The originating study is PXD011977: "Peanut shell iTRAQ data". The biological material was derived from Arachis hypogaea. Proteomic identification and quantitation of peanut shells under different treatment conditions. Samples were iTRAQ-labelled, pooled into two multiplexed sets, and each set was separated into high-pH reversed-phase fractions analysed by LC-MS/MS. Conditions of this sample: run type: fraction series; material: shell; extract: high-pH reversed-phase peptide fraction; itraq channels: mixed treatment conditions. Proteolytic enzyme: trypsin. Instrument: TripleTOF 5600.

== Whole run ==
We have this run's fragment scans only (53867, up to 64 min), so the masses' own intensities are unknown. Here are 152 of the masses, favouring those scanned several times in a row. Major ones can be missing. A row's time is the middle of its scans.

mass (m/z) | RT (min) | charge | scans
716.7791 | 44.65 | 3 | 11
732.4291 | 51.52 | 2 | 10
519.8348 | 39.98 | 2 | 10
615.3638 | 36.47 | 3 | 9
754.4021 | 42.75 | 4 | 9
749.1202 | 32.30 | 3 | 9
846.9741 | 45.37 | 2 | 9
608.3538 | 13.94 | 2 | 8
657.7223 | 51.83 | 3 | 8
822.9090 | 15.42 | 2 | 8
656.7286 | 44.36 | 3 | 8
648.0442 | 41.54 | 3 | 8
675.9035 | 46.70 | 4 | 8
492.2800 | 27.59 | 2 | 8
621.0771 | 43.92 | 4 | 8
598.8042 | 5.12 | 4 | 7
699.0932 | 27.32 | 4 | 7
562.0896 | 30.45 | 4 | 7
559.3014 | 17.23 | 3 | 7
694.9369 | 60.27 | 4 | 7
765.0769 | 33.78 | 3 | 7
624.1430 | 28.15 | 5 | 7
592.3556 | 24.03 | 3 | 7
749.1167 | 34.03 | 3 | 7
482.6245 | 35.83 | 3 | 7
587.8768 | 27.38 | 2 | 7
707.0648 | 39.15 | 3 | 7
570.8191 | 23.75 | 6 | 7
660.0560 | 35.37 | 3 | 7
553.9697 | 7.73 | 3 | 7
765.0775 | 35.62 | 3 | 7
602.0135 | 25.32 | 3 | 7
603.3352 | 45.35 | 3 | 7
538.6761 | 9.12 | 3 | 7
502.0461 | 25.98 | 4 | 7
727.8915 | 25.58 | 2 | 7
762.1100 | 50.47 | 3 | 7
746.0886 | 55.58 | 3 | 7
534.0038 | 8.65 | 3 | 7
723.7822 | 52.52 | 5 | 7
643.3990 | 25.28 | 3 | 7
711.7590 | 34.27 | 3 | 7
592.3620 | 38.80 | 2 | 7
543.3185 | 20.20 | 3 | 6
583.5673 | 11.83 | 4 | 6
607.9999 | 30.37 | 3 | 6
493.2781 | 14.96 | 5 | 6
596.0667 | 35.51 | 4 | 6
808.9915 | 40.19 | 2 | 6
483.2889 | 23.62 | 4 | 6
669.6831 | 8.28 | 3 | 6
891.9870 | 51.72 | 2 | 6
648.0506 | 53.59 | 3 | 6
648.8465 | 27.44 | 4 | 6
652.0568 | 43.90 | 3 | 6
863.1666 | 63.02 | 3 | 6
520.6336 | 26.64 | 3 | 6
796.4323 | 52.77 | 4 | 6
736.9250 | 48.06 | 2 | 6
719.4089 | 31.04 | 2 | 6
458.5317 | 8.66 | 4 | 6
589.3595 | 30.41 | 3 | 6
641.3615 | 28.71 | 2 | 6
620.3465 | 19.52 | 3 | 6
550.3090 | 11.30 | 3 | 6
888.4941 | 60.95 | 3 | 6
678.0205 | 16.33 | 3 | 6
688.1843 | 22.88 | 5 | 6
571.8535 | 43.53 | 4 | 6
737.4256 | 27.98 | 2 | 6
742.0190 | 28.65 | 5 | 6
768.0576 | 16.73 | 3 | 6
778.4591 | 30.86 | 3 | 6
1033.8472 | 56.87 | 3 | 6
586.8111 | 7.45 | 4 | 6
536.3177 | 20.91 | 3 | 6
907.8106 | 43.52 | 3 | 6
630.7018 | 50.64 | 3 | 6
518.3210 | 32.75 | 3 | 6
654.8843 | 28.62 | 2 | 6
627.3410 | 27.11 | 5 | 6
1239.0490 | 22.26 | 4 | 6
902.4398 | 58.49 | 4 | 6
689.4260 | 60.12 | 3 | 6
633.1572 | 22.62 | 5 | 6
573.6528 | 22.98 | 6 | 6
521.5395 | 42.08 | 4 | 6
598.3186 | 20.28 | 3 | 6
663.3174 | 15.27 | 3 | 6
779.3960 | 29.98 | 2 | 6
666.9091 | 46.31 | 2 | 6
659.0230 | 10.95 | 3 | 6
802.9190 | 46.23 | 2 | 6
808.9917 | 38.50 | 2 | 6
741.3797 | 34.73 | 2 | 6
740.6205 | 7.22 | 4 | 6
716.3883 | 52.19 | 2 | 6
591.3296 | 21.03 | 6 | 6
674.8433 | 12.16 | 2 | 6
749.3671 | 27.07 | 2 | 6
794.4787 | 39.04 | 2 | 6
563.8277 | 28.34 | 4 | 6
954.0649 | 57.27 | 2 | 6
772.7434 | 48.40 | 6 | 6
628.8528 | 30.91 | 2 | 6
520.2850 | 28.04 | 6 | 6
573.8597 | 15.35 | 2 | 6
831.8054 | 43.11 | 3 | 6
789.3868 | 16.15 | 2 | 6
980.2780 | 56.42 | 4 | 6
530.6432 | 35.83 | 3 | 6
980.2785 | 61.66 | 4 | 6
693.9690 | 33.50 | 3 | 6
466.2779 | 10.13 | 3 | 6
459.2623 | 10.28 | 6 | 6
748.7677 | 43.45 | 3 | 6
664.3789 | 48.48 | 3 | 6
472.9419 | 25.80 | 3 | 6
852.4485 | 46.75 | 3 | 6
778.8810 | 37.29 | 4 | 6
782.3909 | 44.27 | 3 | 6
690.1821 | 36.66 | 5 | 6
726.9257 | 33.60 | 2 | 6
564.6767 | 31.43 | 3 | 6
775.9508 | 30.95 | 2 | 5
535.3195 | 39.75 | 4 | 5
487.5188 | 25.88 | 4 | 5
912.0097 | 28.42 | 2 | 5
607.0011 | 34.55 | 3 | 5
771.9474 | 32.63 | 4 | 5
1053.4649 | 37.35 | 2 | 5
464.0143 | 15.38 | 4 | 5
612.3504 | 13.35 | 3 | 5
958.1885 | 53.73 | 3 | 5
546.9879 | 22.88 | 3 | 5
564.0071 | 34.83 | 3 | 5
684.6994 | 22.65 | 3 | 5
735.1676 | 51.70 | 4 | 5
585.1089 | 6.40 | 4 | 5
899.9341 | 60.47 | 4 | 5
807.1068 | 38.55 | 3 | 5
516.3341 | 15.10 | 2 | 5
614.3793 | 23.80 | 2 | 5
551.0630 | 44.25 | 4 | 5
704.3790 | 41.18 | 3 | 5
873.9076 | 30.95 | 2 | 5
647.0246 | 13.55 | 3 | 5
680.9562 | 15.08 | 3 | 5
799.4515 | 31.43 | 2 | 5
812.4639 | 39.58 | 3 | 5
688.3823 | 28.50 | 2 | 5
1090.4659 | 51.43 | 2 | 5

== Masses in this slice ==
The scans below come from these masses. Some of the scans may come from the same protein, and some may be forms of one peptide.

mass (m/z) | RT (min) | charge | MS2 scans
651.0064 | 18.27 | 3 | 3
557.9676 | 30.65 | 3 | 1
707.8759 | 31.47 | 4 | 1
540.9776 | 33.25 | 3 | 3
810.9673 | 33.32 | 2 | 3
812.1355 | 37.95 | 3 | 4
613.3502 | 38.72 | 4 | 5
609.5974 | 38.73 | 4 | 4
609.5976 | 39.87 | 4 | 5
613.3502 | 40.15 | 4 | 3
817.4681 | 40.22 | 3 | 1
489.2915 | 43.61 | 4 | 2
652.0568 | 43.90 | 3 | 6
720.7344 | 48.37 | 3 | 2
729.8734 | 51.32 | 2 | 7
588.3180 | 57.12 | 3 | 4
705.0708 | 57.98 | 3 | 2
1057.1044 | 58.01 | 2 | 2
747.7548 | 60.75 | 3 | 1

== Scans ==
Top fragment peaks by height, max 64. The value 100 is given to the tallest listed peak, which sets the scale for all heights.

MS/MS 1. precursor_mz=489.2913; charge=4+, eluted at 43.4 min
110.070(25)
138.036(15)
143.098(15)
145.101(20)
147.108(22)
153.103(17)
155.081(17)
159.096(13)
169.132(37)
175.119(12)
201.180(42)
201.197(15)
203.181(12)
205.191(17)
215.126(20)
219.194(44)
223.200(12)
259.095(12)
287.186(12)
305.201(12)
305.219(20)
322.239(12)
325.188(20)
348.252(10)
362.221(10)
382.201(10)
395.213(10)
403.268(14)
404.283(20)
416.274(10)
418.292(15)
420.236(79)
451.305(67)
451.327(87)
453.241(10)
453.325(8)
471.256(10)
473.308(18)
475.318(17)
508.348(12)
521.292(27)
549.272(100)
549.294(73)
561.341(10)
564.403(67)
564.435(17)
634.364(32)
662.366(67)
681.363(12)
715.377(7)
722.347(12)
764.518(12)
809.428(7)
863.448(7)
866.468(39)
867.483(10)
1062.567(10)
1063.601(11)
Rank 1: [iTRAQ8plex]-DEIFGPVQSILK[iTRAQ8plex]
Assignment confidence: confident
From: aldehyde dehydrogenase (NAD(+)) (Ahy_B01g054897, A0A445AUI1)
What each peak is:
- int PVQ, 325.188
- b1, 420.236
- y1, 451.327
- a2, 521.292
- b2, 549.272
- y2, 564.403
- a3, 634.364
- b3, 662.366
- y4, 764.518
- b4, 809.428
- b5, 866.468
- b7, 1062.567

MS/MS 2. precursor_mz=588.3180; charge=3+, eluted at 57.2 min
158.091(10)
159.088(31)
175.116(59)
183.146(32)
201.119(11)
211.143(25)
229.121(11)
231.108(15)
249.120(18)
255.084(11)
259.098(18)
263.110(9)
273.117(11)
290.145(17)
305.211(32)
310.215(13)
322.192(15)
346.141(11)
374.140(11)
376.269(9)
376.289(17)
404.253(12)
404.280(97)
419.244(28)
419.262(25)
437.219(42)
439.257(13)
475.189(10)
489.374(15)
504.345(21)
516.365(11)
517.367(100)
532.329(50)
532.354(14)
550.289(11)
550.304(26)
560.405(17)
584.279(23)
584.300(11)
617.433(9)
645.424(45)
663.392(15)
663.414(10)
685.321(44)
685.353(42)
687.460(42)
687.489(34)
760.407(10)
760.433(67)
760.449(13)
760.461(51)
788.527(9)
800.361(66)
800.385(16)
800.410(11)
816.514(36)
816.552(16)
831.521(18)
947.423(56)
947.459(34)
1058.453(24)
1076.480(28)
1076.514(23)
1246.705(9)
Rank 1: [iTRAQ8plex]-VIAVEFDTFFDR
Assignment confidence: confident
From: Legume lectin domain-containing protein (Ahy_A09g041451, A0A445BCT0)
What each peak is:
- y1-NH3, 158.091
- y1, 175.116
- y2-NH3, 273.117
- y2, 290.145
- intact tag, 305.211
- a1, 376.289
- b1, 404.280
- y3, 437.219
- a2, 489.374
- b2, 517.367
- a3, 560.405
- y4, 584.279
- y5, 685.321
- b4, 687.460
- y6, 800.361
- b5, 816.514
- y7, 947.423
- y8-H2O, 1058.453
- y8, 1076.480

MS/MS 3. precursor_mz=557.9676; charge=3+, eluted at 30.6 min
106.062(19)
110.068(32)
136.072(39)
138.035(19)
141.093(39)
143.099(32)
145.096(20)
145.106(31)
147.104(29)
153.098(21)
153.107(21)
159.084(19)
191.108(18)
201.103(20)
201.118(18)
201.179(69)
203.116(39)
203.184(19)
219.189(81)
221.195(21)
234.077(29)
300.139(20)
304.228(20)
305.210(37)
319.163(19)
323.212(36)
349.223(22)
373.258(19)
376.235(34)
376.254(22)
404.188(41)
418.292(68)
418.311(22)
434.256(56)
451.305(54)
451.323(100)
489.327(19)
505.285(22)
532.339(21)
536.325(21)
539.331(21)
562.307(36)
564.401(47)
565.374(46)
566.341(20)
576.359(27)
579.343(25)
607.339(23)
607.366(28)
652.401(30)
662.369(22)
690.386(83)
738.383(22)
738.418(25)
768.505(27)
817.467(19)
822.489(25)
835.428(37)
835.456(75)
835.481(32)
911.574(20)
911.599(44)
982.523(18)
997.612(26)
Rank 1: [iTRAQ8plex]-EAGQFPMAYVVR
Assignment confidence: confident
From: 4-coumarate--CoA ligase-like (Ahy_A02g010053, A0A445EJ09)
What each peak is:
- y3, 373.258
- b1, 434.256
- b2, 505.285
- y4, 536.325
- b3, 562.307
- y5, 607.366
- b4, 690.386
- y6, 738.383
- y7, 835.456
- y8, 982.523

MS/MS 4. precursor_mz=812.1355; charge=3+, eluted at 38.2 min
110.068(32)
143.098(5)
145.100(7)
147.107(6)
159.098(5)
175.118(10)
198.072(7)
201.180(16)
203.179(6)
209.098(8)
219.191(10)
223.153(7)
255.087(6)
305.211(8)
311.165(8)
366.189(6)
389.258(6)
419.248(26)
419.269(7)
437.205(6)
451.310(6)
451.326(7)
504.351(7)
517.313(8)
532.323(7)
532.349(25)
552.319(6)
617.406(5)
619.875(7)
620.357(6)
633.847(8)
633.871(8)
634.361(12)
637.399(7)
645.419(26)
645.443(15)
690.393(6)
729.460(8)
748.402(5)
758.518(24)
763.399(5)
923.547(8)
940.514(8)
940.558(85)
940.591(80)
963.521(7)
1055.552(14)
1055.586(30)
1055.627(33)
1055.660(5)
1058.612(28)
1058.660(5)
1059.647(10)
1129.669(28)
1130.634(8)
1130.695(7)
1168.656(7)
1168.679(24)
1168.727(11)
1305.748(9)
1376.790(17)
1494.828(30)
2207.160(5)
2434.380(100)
Rank 1: [iTRAQ8plex]-NLILQGDAHIDPNVLQLTR
Assignment confidence: confident
From: Legume lectin domain-containing protein (Ahy_A09g041451, A0A445BCT0)
What each peak is:
- y1, 175.118
- intact tag, 305.211
- y3, 389.258
- b1, 419.248
- a2, 504.351
- y4, 517.313
- b2, 532.349
- int PNVLQ, 552.319
- b9^2, 633.847
- b3, 645.419
- b10^2, 690.393
- y6, 729.460
- b4, 758.518
- y8-NH3, 923.547
- y8, 940.558
- y9, 1055.586
- b7, 1058.612
- b8, 1129.669
- b18^2, 1130.634
- y10, 1168.679
- y11, 1305.748
- y12, 1376.790
- b11, 1494.828
- prec, 2434.380

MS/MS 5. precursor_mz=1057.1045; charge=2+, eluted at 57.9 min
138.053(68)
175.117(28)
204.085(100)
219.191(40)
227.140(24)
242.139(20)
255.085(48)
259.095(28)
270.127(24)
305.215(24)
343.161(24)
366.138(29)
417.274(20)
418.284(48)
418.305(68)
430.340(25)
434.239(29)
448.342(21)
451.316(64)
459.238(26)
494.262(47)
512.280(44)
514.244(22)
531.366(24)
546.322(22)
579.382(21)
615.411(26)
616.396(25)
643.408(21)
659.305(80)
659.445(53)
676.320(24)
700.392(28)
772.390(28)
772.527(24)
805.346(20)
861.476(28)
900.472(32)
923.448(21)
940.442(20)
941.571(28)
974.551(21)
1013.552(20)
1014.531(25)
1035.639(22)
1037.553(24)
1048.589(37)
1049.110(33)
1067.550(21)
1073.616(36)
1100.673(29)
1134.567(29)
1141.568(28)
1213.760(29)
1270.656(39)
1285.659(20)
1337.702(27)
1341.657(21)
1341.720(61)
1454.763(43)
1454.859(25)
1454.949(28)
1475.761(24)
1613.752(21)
Rank 1: [iTRAQ8plex]-IIQLAEQIGALPEEER
Assignment confidence: confident
From: Large ribosomal subunit protein bL12 C-terminal domain-containing protein (Ahy_Scaffold6g107935, A0A444WP76)
What each peak is:
- y1, 175.117
- intact tag, 305.215
- b1, 418.305
- y5, 659.305
- b3, 659.445
- y6, 772.390
- b4, 772.527
- prec-NH3^2, 1048.589
- b7, 1100.673
- b8, 1213.760
- y11, 1270.656
- y12, 1341.657
- y13, 1454.763

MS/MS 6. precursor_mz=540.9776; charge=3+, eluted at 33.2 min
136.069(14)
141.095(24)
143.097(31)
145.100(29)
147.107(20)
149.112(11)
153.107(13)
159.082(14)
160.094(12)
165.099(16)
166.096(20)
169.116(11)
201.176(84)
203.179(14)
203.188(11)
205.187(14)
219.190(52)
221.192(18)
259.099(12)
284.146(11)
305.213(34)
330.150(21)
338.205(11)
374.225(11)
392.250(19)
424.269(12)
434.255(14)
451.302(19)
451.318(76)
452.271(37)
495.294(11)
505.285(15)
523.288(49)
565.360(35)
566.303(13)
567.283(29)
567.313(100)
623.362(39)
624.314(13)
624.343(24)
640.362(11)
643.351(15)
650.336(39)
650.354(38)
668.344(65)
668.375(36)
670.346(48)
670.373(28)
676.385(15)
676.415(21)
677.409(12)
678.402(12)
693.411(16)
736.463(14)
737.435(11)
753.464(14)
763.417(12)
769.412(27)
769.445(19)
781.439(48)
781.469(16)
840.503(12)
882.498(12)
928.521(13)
Rank 1: [iTRAQ8plex]-FDTLFQNK[iTRAQ8plex]
Assignment confidence: confident
From: Uroporphyrinogen decarboxylase (Ahy_A07g037247, A0A445CI62)
What each peak is:
- intact tag, 305.213
- y1, 451.318
- y2, 565.360
- b2, 567.313
- a3, 640.362
- b3-H2O, 650.354
- b3, 668.344
- y3-NH3, 676.385
- y3, 693.411
- b4-H2O, 763.417
- b4, 781.439
- y4, 840.503
- b5, 928.521

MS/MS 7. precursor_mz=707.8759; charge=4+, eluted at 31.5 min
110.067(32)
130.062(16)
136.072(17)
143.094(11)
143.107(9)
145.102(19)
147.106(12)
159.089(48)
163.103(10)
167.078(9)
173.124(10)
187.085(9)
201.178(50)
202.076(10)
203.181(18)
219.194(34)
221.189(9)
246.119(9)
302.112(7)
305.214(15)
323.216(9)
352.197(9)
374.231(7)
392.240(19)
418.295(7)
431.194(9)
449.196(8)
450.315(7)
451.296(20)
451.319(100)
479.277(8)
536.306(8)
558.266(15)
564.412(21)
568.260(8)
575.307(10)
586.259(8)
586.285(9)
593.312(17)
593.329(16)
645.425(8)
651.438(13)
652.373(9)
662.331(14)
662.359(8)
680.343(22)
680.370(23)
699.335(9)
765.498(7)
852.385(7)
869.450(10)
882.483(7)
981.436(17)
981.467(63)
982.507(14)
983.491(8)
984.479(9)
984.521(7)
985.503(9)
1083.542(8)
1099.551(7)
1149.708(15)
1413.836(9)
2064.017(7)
Rank 1: [iTRAQ8plex]-SSNSWDPSYTHIGIDVNSIK[iTRAQ8plex]
Assignment confidence: probable
From: Legume lectin domain-containing protein (Ahy_A09g041451, A0A445BCT0)
What each peak is:
- imm. W, 159.089
- intact tag, 305.214
- int THI, 352.197
- y4-H2O^2, 374.231
- b1, 392.240
- y1, 451.319
- b2, 479.277
- y2, 564.412
- b3-H2O, 575.307
- int PSYTH, 586.259
- b3, 593.312
- y3, 651.438
- b4-H2O, 662.331
- b4, 680.343
- b6, 981.467
- b16, 2064.017

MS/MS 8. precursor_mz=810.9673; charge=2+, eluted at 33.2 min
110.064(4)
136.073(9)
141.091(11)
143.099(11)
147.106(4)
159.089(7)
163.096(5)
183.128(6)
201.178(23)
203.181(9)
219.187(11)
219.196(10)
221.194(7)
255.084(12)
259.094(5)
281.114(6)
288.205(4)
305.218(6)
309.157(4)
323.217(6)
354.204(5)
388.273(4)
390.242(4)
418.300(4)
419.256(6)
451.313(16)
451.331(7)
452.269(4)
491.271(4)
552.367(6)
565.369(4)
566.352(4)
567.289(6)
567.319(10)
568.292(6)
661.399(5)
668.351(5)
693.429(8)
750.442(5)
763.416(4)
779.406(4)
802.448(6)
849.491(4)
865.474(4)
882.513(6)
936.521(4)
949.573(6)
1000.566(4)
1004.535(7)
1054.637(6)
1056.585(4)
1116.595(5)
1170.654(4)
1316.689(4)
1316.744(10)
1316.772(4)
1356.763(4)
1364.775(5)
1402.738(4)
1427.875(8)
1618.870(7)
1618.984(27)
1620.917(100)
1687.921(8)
The same neutral mass as scan 6, at another charge and at about the same time. The peaks in common include scan 6's b2, b3, y1 and y2.
Rank 1: [iTRAQ8plex]-FDTLFQNK[iTRAQ8plex]
Assignment confidence: probable
From: Uroporphyrinogen decarboxylase (Ahy_A07g037247, A0A445CI62)
What each peak is:
- intact tag, 305.218
- y1, 451.313
- y2, 565.369
- b2, 567.319
- b3, 668.351
- y3, 693.429
- prec-NH3^2, 802.448
- y6, 1054.637
- b6, 1056.585

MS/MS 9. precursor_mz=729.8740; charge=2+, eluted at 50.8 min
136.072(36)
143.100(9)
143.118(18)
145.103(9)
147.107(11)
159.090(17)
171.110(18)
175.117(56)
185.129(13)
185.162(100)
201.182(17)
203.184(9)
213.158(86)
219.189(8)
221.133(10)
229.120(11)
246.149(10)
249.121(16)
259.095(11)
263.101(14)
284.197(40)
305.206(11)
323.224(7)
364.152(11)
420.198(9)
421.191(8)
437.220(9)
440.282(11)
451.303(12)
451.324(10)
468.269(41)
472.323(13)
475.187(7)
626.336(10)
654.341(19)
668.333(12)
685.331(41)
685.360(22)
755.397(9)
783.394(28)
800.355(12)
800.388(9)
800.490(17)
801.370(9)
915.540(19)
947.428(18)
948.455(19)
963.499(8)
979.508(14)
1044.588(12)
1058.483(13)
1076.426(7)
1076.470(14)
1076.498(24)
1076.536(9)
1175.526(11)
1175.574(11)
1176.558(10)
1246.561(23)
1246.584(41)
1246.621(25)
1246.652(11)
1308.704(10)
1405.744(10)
Relative to scan 2, the neutral mass is about 304.20 Da lighter. The peaks in common include that scan's y1, y3, y5, y6, y7 and y8.
Rank 1: VIAVEFDTFFDR
Assignment confidence: confident
From: Legume lectin domain-containing protein (Ahy_A09g041451, A0A445BCT0)
What each peak is:
- y1, 175.117
- a2, 185.162
- b2, 213.158
- b3, 284.197
- int FDT, 364.152
- y3, 437.220
- y5, 685.331
- y6, 800.355
- y7, 947.428
- y8, 1076.470
- y9, 1175.526
- y10, 1246.584

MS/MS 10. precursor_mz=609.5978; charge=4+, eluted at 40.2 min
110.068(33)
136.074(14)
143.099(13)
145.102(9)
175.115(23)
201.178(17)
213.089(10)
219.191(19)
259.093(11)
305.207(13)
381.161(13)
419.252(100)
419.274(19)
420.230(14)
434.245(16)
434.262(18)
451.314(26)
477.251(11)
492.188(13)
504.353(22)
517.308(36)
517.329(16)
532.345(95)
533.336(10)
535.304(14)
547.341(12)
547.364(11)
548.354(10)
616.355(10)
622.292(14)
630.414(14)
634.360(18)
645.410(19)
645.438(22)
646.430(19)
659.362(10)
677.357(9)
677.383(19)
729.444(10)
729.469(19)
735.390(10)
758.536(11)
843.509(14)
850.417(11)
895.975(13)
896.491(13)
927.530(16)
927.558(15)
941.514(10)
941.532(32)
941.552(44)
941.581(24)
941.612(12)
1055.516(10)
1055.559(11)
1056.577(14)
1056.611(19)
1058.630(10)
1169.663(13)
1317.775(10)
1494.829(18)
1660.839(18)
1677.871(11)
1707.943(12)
Compared with scan 4, the neutral mass is about 0.98 Da heavier. Shared peaks include that scan's b1, b2, b7, b11, y4 and y6. Moved by the same mass: that scan's y8 to 941.532, y9 to 1056.577, y10 to 1169.663.
Rank 1: [iTRAQ8plex]-NLILQGDAHIDPN[Deamidated]VLQLTR
Assignment confidence: probable
From: Legume lectin domain-containing protein (Ahy_A09g041451, A0A445BCT0)
What each peak is:
- imm. H, 110.068
- b1, 419.252
- a2, 504.353
- y4, 517.308
- b2, 532.345
- b3, 645.438
- y6, 729.469
- y16^2, 895.975
- y8, 941.532
- y9, 1056.577
- b7, 1058.630
- y10, 1169.663
- b11, 1494.829
- y15-NH3, 1660.839
- y15, 1677.871

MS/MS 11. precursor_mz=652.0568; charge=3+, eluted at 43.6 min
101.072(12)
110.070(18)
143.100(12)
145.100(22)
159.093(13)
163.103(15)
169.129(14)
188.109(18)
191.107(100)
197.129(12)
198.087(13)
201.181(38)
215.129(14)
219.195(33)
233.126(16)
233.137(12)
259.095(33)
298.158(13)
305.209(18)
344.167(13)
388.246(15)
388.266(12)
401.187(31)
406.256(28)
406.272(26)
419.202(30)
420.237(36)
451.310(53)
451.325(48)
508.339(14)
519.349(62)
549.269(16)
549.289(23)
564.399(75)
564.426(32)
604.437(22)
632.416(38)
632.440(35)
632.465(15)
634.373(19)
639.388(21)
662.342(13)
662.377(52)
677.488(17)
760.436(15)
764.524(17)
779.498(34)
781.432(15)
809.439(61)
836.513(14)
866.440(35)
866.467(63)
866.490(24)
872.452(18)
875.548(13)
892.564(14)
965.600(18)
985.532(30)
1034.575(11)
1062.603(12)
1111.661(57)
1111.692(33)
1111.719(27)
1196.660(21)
Same neutral mass as scan 1, in a different charge state and at about the same time. Recurring here: scan 1's b1, b3, b4, b5, y1, y2 and y4.
Rank 1: [iTRAQ8plex]-DEIFGPVQSILK[iTRAQ8plex]
Assignment confidence: confident
From: aldehyde dehydrogenase (NAD(+)) (Ahy_B01g054897, A0A445AUI1)
What each peak is:
- imm. Q, 101.072
- b1, 420.237
- y1, 451.325
- b2, 549.289
- y2, 564.399
- a3, 634.373
- b3, 662.377
- y3, 677.488
- y4, 764.524
- b4, 809.439
- b5, 866.467
- y5-NH3, 875.548
- y5, 892.564
- b7, 1062.603

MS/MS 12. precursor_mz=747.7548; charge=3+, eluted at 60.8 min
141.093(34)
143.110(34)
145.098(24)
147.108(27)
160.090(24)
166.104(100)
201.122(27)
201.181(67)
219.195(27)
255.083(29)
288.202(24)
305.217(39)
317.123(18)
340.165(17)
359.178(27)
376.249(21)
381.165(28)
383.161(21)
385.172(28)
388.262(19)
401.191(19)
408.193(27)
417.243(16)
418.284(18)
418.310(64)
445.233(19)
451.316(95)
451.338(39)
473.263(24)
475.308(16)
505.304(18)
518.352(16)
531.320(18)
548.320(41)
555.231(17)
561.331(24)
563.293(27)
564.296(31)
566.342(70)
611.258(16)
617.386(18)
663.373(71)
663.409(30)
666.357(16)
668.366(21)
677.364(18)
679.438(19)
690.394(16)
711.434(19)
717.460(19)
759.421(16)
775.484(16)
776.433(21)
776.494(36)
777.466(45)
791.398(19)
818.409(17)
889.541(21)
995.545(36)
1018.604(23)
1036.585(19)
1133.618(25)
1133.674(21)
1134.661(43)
Rank 1: [iTRAQ8plex]-LMNLLEDISDNIDK[iTRAQ8plex]
Assignment confidence: confident
From: N-acetyltransferase domain-containing protein (Ahy_A06g026486, A0A445CKL7)
What each peak is:
- y1, 451.316
- b2-H2O, 531.320
- y2, 566.342
- b3, 663.373
- y3, 679.438
- y4-NH3, 776.433
- b5, 889.541
- y6, 995.545
- b6, 1018.604
- b7, 1133.618

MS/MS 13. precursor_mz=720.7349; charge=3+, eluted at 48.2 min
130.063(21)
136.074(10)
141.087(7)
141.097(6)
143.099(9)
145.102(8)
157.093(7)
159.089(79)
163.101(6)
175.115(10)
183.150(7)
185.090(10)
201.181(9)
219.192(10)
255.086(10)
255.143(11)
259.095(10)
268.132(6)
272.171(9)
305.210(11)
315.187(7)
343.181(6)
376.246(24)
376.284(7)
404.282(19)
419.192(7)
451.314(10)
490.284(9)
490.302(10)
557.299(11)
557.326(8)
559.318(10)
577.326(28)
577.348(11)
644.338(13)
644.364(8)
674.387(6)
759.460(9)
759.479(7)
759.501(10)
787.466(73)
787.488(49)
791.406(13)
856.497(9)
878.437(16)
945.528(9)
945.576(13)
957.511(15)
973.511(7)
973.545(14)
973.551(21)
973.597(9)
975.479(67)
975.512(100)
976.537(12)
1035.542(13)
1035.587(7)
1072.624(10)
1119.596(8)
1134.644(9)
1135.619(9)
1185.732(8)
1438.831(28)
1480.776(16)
Rank 1: [iTRAQ8plex]-ANSPLWVLPSFSPTSPR
Assignment confidence: confident
From: Protein TRIGALACTOSYLDIACYLGLYCEROL 4 (Ahy_B09g095966, A0A444XHJ4)
What each peak is:
- imm. W, 159.089
- y2-NH3, 255.143
- y2, 272.171
- b1, 376.246
- int PSFS, 419.192
- b2, 490.284
- y5, 557.299
- b3-H2O, 559.318
- b3, 577.326
- y6, 644.338
- b4, 674.387
- b5, 787.466
- y7, 791.406
- y8, 878.437
- b6, 973.545
- y9, 975.479
- b7, 1072.624

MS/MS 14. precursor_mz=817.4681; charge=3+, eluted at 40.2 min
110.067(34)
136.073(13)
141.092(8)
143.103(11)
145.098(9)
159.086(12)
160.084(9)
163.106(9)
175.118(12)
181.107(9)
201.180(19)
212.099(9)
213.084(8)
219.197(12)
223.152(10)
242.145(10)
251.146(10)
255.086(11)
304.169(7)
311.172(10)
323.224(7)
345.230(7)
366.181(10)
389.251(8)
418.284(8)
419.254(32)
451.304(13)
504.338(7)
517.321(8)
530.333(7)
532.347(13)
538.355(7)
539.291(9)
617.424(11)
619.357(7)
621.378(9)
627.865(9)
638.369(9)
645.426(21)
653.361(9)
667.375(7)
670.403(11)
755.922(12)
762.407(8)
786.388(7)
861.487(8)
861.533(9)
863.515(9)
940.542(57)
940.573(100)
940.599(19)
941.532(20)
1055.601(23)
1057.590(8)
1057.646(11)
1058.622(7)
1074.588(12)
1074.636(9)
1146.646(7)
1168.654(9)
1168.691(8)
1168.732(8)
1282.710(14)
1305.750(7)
Rank 1: no confident match

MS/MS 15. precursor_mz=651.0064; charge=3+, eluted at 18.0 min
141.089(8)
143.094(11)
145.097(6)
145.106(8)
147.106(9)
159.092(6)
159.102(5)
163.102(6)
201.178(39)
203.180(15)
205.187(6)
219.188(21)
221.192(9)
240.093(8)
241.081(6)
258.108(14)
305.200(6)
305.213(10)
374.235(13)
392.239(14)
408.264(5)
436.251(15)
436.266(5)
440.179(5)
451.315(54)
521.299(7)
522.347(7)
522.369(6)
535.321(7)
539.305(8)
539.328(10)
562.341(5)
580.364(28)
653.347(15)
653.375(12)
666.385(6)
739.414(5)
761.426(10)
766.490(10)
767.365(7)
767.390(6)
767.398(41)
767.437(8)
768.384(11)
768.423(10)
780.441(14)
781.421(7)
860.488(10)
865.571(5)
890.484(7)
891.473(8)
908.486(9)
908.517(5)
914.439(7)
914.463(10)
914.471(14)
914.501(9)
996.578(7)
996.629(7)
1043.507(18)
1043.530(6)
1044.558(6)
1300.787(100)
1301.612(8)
Rank 1: [iTRAQ8plex]-SFNNFEQEAEK[iTRAQ8plex]
Assignment confidence: confident
From: Legume lectin domain-containing protein (Ahy_A09g041451, A0A445BCT0)
What each peak is:
- intact tag, 305.213
- b1, 392.239
- y1, 451.315
- b2-H2O, 521.299
- b2, 539.305
- y2-H2O, 562.341
- y2, 580.364
- b3, 653.347
- b4, 767.398
- y4, 780.441
- y5-H2O, 890.484
- y5-NH3, 891.473
- y5, 908.486
- b5, 914.471
- b6, 1043.507

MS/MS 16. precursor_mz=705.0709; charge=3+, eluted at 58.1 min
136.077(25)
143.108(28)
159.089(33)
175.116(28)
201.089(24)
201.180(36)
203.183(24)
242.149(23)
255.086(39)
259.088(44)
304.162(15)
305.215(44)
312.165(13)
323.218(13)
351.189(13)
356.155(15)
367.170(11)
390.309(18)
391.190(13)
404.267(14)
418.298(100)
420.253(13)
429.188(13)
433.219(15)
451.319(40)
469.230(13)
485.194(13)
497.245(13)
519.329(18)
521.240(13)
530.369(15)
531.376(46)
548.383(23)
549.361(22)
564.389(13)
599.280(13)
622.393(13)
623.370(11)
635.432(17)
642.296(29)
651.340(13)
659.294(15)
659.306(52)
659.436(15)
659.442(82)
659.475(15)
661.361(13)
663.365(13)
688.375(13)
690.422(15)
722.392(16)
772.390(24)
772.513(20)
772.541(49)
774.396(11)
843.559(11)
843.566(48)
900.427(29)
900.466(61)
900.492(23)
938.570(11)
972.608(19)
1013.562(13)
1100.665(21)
The same neutral mass as scan 5, at another charge and at about the same time. Recurring here: scan 5's b1, b3, b4, b7, y1, y5 and y6.
Rank 1: [iTRAQ8plex]-IIQLAEQIGALPEEER
Assignment confidence: confident
From: Large ribosomal subunit protein bL12 C-terminal domain-containing protein (Ahy_Scaffold6g107935, A0A444WP76)
What each peak is:
- y1, 175.116
- int IGA, 242.149
- y2, 304.162
- intact tag, 305.215
- a1, 390.309
- b1, 418.298
- int LPEE, 469.230
- b2, 531.376
- y5, 659.294
- b3, 659.442
- y6, 772.390
- b4, 772.513
- b5, 843.559
- y8, 900.427
- b6, 972.608
- b7, 1100.665

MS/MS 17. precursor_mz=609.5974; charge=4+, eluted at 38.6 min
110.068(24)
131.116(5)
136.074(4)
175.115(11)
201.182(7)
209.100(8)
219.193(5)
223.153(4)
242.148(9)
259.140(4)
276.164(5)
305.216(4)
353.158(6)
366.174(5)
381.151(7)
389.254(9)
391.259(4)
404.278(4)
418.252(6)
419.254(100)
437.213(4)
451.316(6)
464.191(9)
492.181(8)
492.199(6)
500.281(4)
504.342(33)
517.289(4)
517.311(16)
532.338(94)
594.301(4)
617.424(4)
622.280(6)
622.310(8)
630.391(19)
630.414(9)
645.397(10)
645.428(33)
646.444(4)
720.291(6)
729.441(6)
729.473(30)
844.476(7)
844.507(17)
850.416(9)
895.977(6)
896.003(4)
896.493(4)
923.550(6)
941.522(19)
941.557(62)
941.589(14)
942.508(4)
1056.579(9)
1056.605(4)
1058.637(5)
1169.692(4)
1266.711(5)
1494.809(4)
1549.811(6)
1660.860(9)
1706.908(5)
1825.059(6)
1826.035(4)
The same precursor as scan 10, but 2 min earlier. Shared peaks include that scan's b1, b2, b3, b11, y4, y6, y9 and y16^2.
Rank 1: [iTRAQ8plex]-NLILQGDAHIDPN[Deamidated]VLQLTR
Assignment confidence: confident
From: Legume lectin domain-containing protein (Ahy_A09g041451, A0A445BCT0)
What each peak is:
- imm. H, 110.068
- y2-NH3, 259.140
- y2, 276.164
- intact tag, 305.216
- int GDAH, 381.151
- y3, 389.254
- a1, 391.259
- b1, 419.254
- int DAHI, 437.213
- y4-NH3, 500.281
- a2, 504.342
- y4, 517.311
- b2, 532.338
- a3, 617.424
- y5, 630.391
- b3, 645.428
- y6, 729.473
- y7, 844.476
- y16^2, 895.977
- y8, 941.557
- y9, 1056.579
- b9, 1266.711
- b11, 1494.809
- y14, 1549.811
- y15-NH3, 1660.860
- b13, 1706.908

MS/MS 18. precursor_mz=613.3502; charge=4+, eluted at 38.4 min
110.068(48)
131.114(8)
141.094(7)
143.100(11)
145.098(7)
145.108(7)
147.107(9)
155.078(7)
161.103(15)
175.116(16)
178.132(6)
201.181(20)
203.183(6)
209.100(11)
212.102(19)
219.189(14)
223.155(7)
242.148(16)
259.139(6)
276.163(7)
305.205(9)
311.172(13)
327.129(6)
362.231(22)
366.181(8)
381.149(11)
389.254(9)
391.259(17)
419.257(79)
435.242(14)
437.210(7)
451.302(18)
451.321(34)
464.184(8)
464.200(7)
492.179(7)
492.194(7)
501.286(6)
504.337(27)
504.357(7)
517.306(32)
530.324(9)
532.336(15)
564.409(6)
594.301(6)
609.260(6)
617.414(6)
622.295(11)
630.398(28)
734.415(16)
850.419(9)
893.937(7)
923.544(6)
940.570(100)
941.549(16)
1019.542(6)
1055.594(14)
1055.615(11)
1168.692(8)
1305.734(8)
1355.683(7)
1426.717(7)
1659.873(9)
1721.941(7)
Rank 1: [iTRAQ8plex]-NLILQGDAH[Oxidation]IDPNVLQLTR
Assignment confidence: possible
From: Legume lectin domain-containing protein (Ahy_A09g041451, A0A445BCT0), if the peptide is right
What each peak is:
- y1, 175.116
- y2-NH3, 259.139
- y2, 276.163
- int PNV, 311.172
- y3, 389.254
- a1, 391.259
- b1, 419.257
- a2, 504.337
- y4, 517.306
- b2, 532.336
- y5, 630.398
- y8-NH3, 923.544
- y8, 940.570
- y9, 1055.594
- y10, 1168.692
- b13, 1721.941

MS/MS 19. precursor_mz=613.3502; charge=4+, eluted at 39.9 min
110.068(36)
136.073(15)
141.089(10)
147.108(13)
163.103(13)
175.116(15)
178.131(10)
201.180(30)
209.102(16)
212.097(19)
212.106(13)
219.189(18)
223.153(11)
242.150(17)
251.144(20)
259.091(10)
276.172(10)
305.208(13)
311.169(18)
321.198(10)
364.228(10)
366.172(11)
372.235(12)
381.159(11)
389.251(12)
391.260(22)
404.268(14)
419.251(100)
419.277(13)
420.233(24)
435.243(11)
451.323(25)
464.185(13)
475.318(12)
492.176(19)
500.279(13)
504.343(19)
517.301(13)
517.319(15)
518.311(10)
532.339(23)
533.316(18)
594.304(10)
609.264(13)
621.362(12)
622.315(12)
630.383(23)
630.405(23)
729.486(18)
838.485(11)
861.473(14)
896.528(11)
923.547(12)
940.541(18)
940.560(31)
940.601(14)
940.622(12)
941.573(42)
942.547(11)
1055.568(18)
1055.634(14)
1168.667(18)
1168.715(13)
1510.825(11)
Compared with scan 4, this peptide measures about 15.99 Da heavier. Shared peaks include scan 4's b1, b2, y1, y3, y4, y8, y9 and y10. Moved by the same mass: scan 4's b11 to 1510.825.
Rank 1: [iTRAQ8plex]-NLILQGDAH[Oxidation]IDPNVLQLTR
Assignment confidence: possible
From: Legume lectin domain-containing protein (Ahy_A09g041451, A0A445BCT0), if the peptide is right
What each peak is:
- y1, 175.116
- y2, 276.172
- int PNV, 311.169
- y3, 389.251
- a1, 391.260
- b1, 419.251
- y4-NH3, 500.279
- a2, 504.343
- y4, 517.301
- b2, 532.339
- y5, 630.383
- b13^2, 861.473
- y8-NH3, 923.547
- y8, 940.560
- y9, 1055.568
- y10, 1168.667
- b11, 1510.825

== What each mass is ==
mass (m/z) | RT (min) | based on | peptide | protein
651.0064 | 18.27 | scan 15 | [iTRAQ8plex]-SFNNFEQEAEK[iTRAQ8plex] | Legume lectin domain-containing protein (A0A445BCT0)
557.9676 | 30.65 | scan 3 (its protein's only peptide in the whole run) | [iTRAQ8plex]-EAGQFPMAYVVR | 4-coumarate--CoA ligase-like (A0A445EJ09) (rests on one peptide)
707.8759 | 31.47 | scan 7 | [iTRAQ8plex]-SSNSWDPSYTHIGIDVNSIK[iTRAQ8plex] | Legume lectin domain-containing protein (A0A445BCT0)
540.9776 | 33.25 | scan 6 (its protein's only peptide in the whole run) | [iTRAQ8plex]-FDTLFQNK[iTRAQ8plex] | Uroporphyrinogen decarboxylase (A0A445CI62) (rests on one peptide)
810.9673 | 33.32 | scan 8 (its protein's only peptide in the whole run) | [iTRAQ8plex]-FDTLFQNK[iTRAQ8plex] | Uroporphyrinogen decarboxylase (A0A445CI62) (rests on one peptide)
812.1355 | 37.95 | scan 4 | [iTRAQ8plex]-NLILQGDAHIDPNVLQLTR | Legume lectin domain-containing protein (A0A445BCT0)
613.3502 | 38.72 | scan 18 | [iTRAQ8plex]-NLILQGDAH[Oxidation]IDPNVLQLTR (only a guess) | Legume lectin domain-containing protein (A0A445BCT0), if the peptide is right
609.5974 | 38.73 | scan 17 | [iTRAQ8plex]-NLILQGDAHIDPN[Deamidated]VLQLTR | Legume lectin domain-containing protein (A0A445BCT0)
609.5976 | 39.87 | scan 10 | [iTRAQ8plex]-NLILQGDAHIDPN[Deamidated]VLQLTR | Legume lectin domain-containing protein (A0A445BCT0)
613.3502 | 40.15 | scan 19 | [iTRAQ8plex]-NLILQGDAH[Oxidation]IDPNVLQLTR (uncertain) | Legume lectin domain-containing protein (A0A445BCT0), if the peptide is right
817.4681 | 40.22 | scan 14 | unknown | -
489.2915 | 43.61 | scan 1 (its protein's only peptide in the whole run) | [iTRAQ8plex]-DEIFGPVQSILK[iTRAQ8plex] | aldehyde dehydrogenase (NAD(+)) (A0A445AUI1) (rests on one peptide)
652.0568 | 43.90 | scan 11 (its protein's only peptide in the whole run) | [iTRAQ8plex]-DEIFGPVQSILK[iTRAQ8plex] | aldehyde dehydrogenase (NAD(+)) (A0A445AUI1) (rests on one peptide)
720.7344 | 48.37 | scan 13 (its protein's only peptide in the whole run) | [iTRAQ8plex]-ANSPLWVLPSFSPTSPR | Protein TRIGALACTOSYLDIACYLGLYCEROL 4 (A0A444XHJ4) (rests on one peptide)
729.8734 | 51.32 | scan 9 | VIAVEFDTFFDR | Legume lectin domain-containing protein (A0A445BCT0)
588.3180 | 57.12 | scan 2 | [iTRAQ8plex]-VIAVEFDTFFDR | Legume lectin domain-containing protein (A0A445BCT0)
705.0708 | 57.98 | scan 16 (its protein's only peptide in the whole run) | [iTRAQ8plex]-IIQLAEQIGALPEEER | Large ribosomal subunit protein bL12 C-terminal domain-containing protein (A0A444WP76) (rests on one peptide)
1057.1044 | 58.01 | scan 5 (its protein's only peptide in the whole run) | [iTRAQ8plex]-IIQLAEQIGALPEEER | Large ribosomal subunit protein bL12 C-terminal domain-containing protein (A0A444WP76) (rests on one peptide)
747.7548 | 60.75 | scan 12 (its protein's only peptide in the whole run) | [iTRAQ8plex]-LMNLLEDISDNIDK[iTRAQ8plex] | N-acetyltransferase domain-containing protein (A0A445CKL7) (rests on one peptide)

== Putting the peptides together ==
- Scans 2, 4, 7, 9, 10, 15 and 17: 4 peptides of Legume lectin domain-containing protein (Ahy_A09g041451, A0A445BCT0). These scans cover residues 31-60 and 146-177 of its 278 residues. Scans 18 and 19 may belong here too.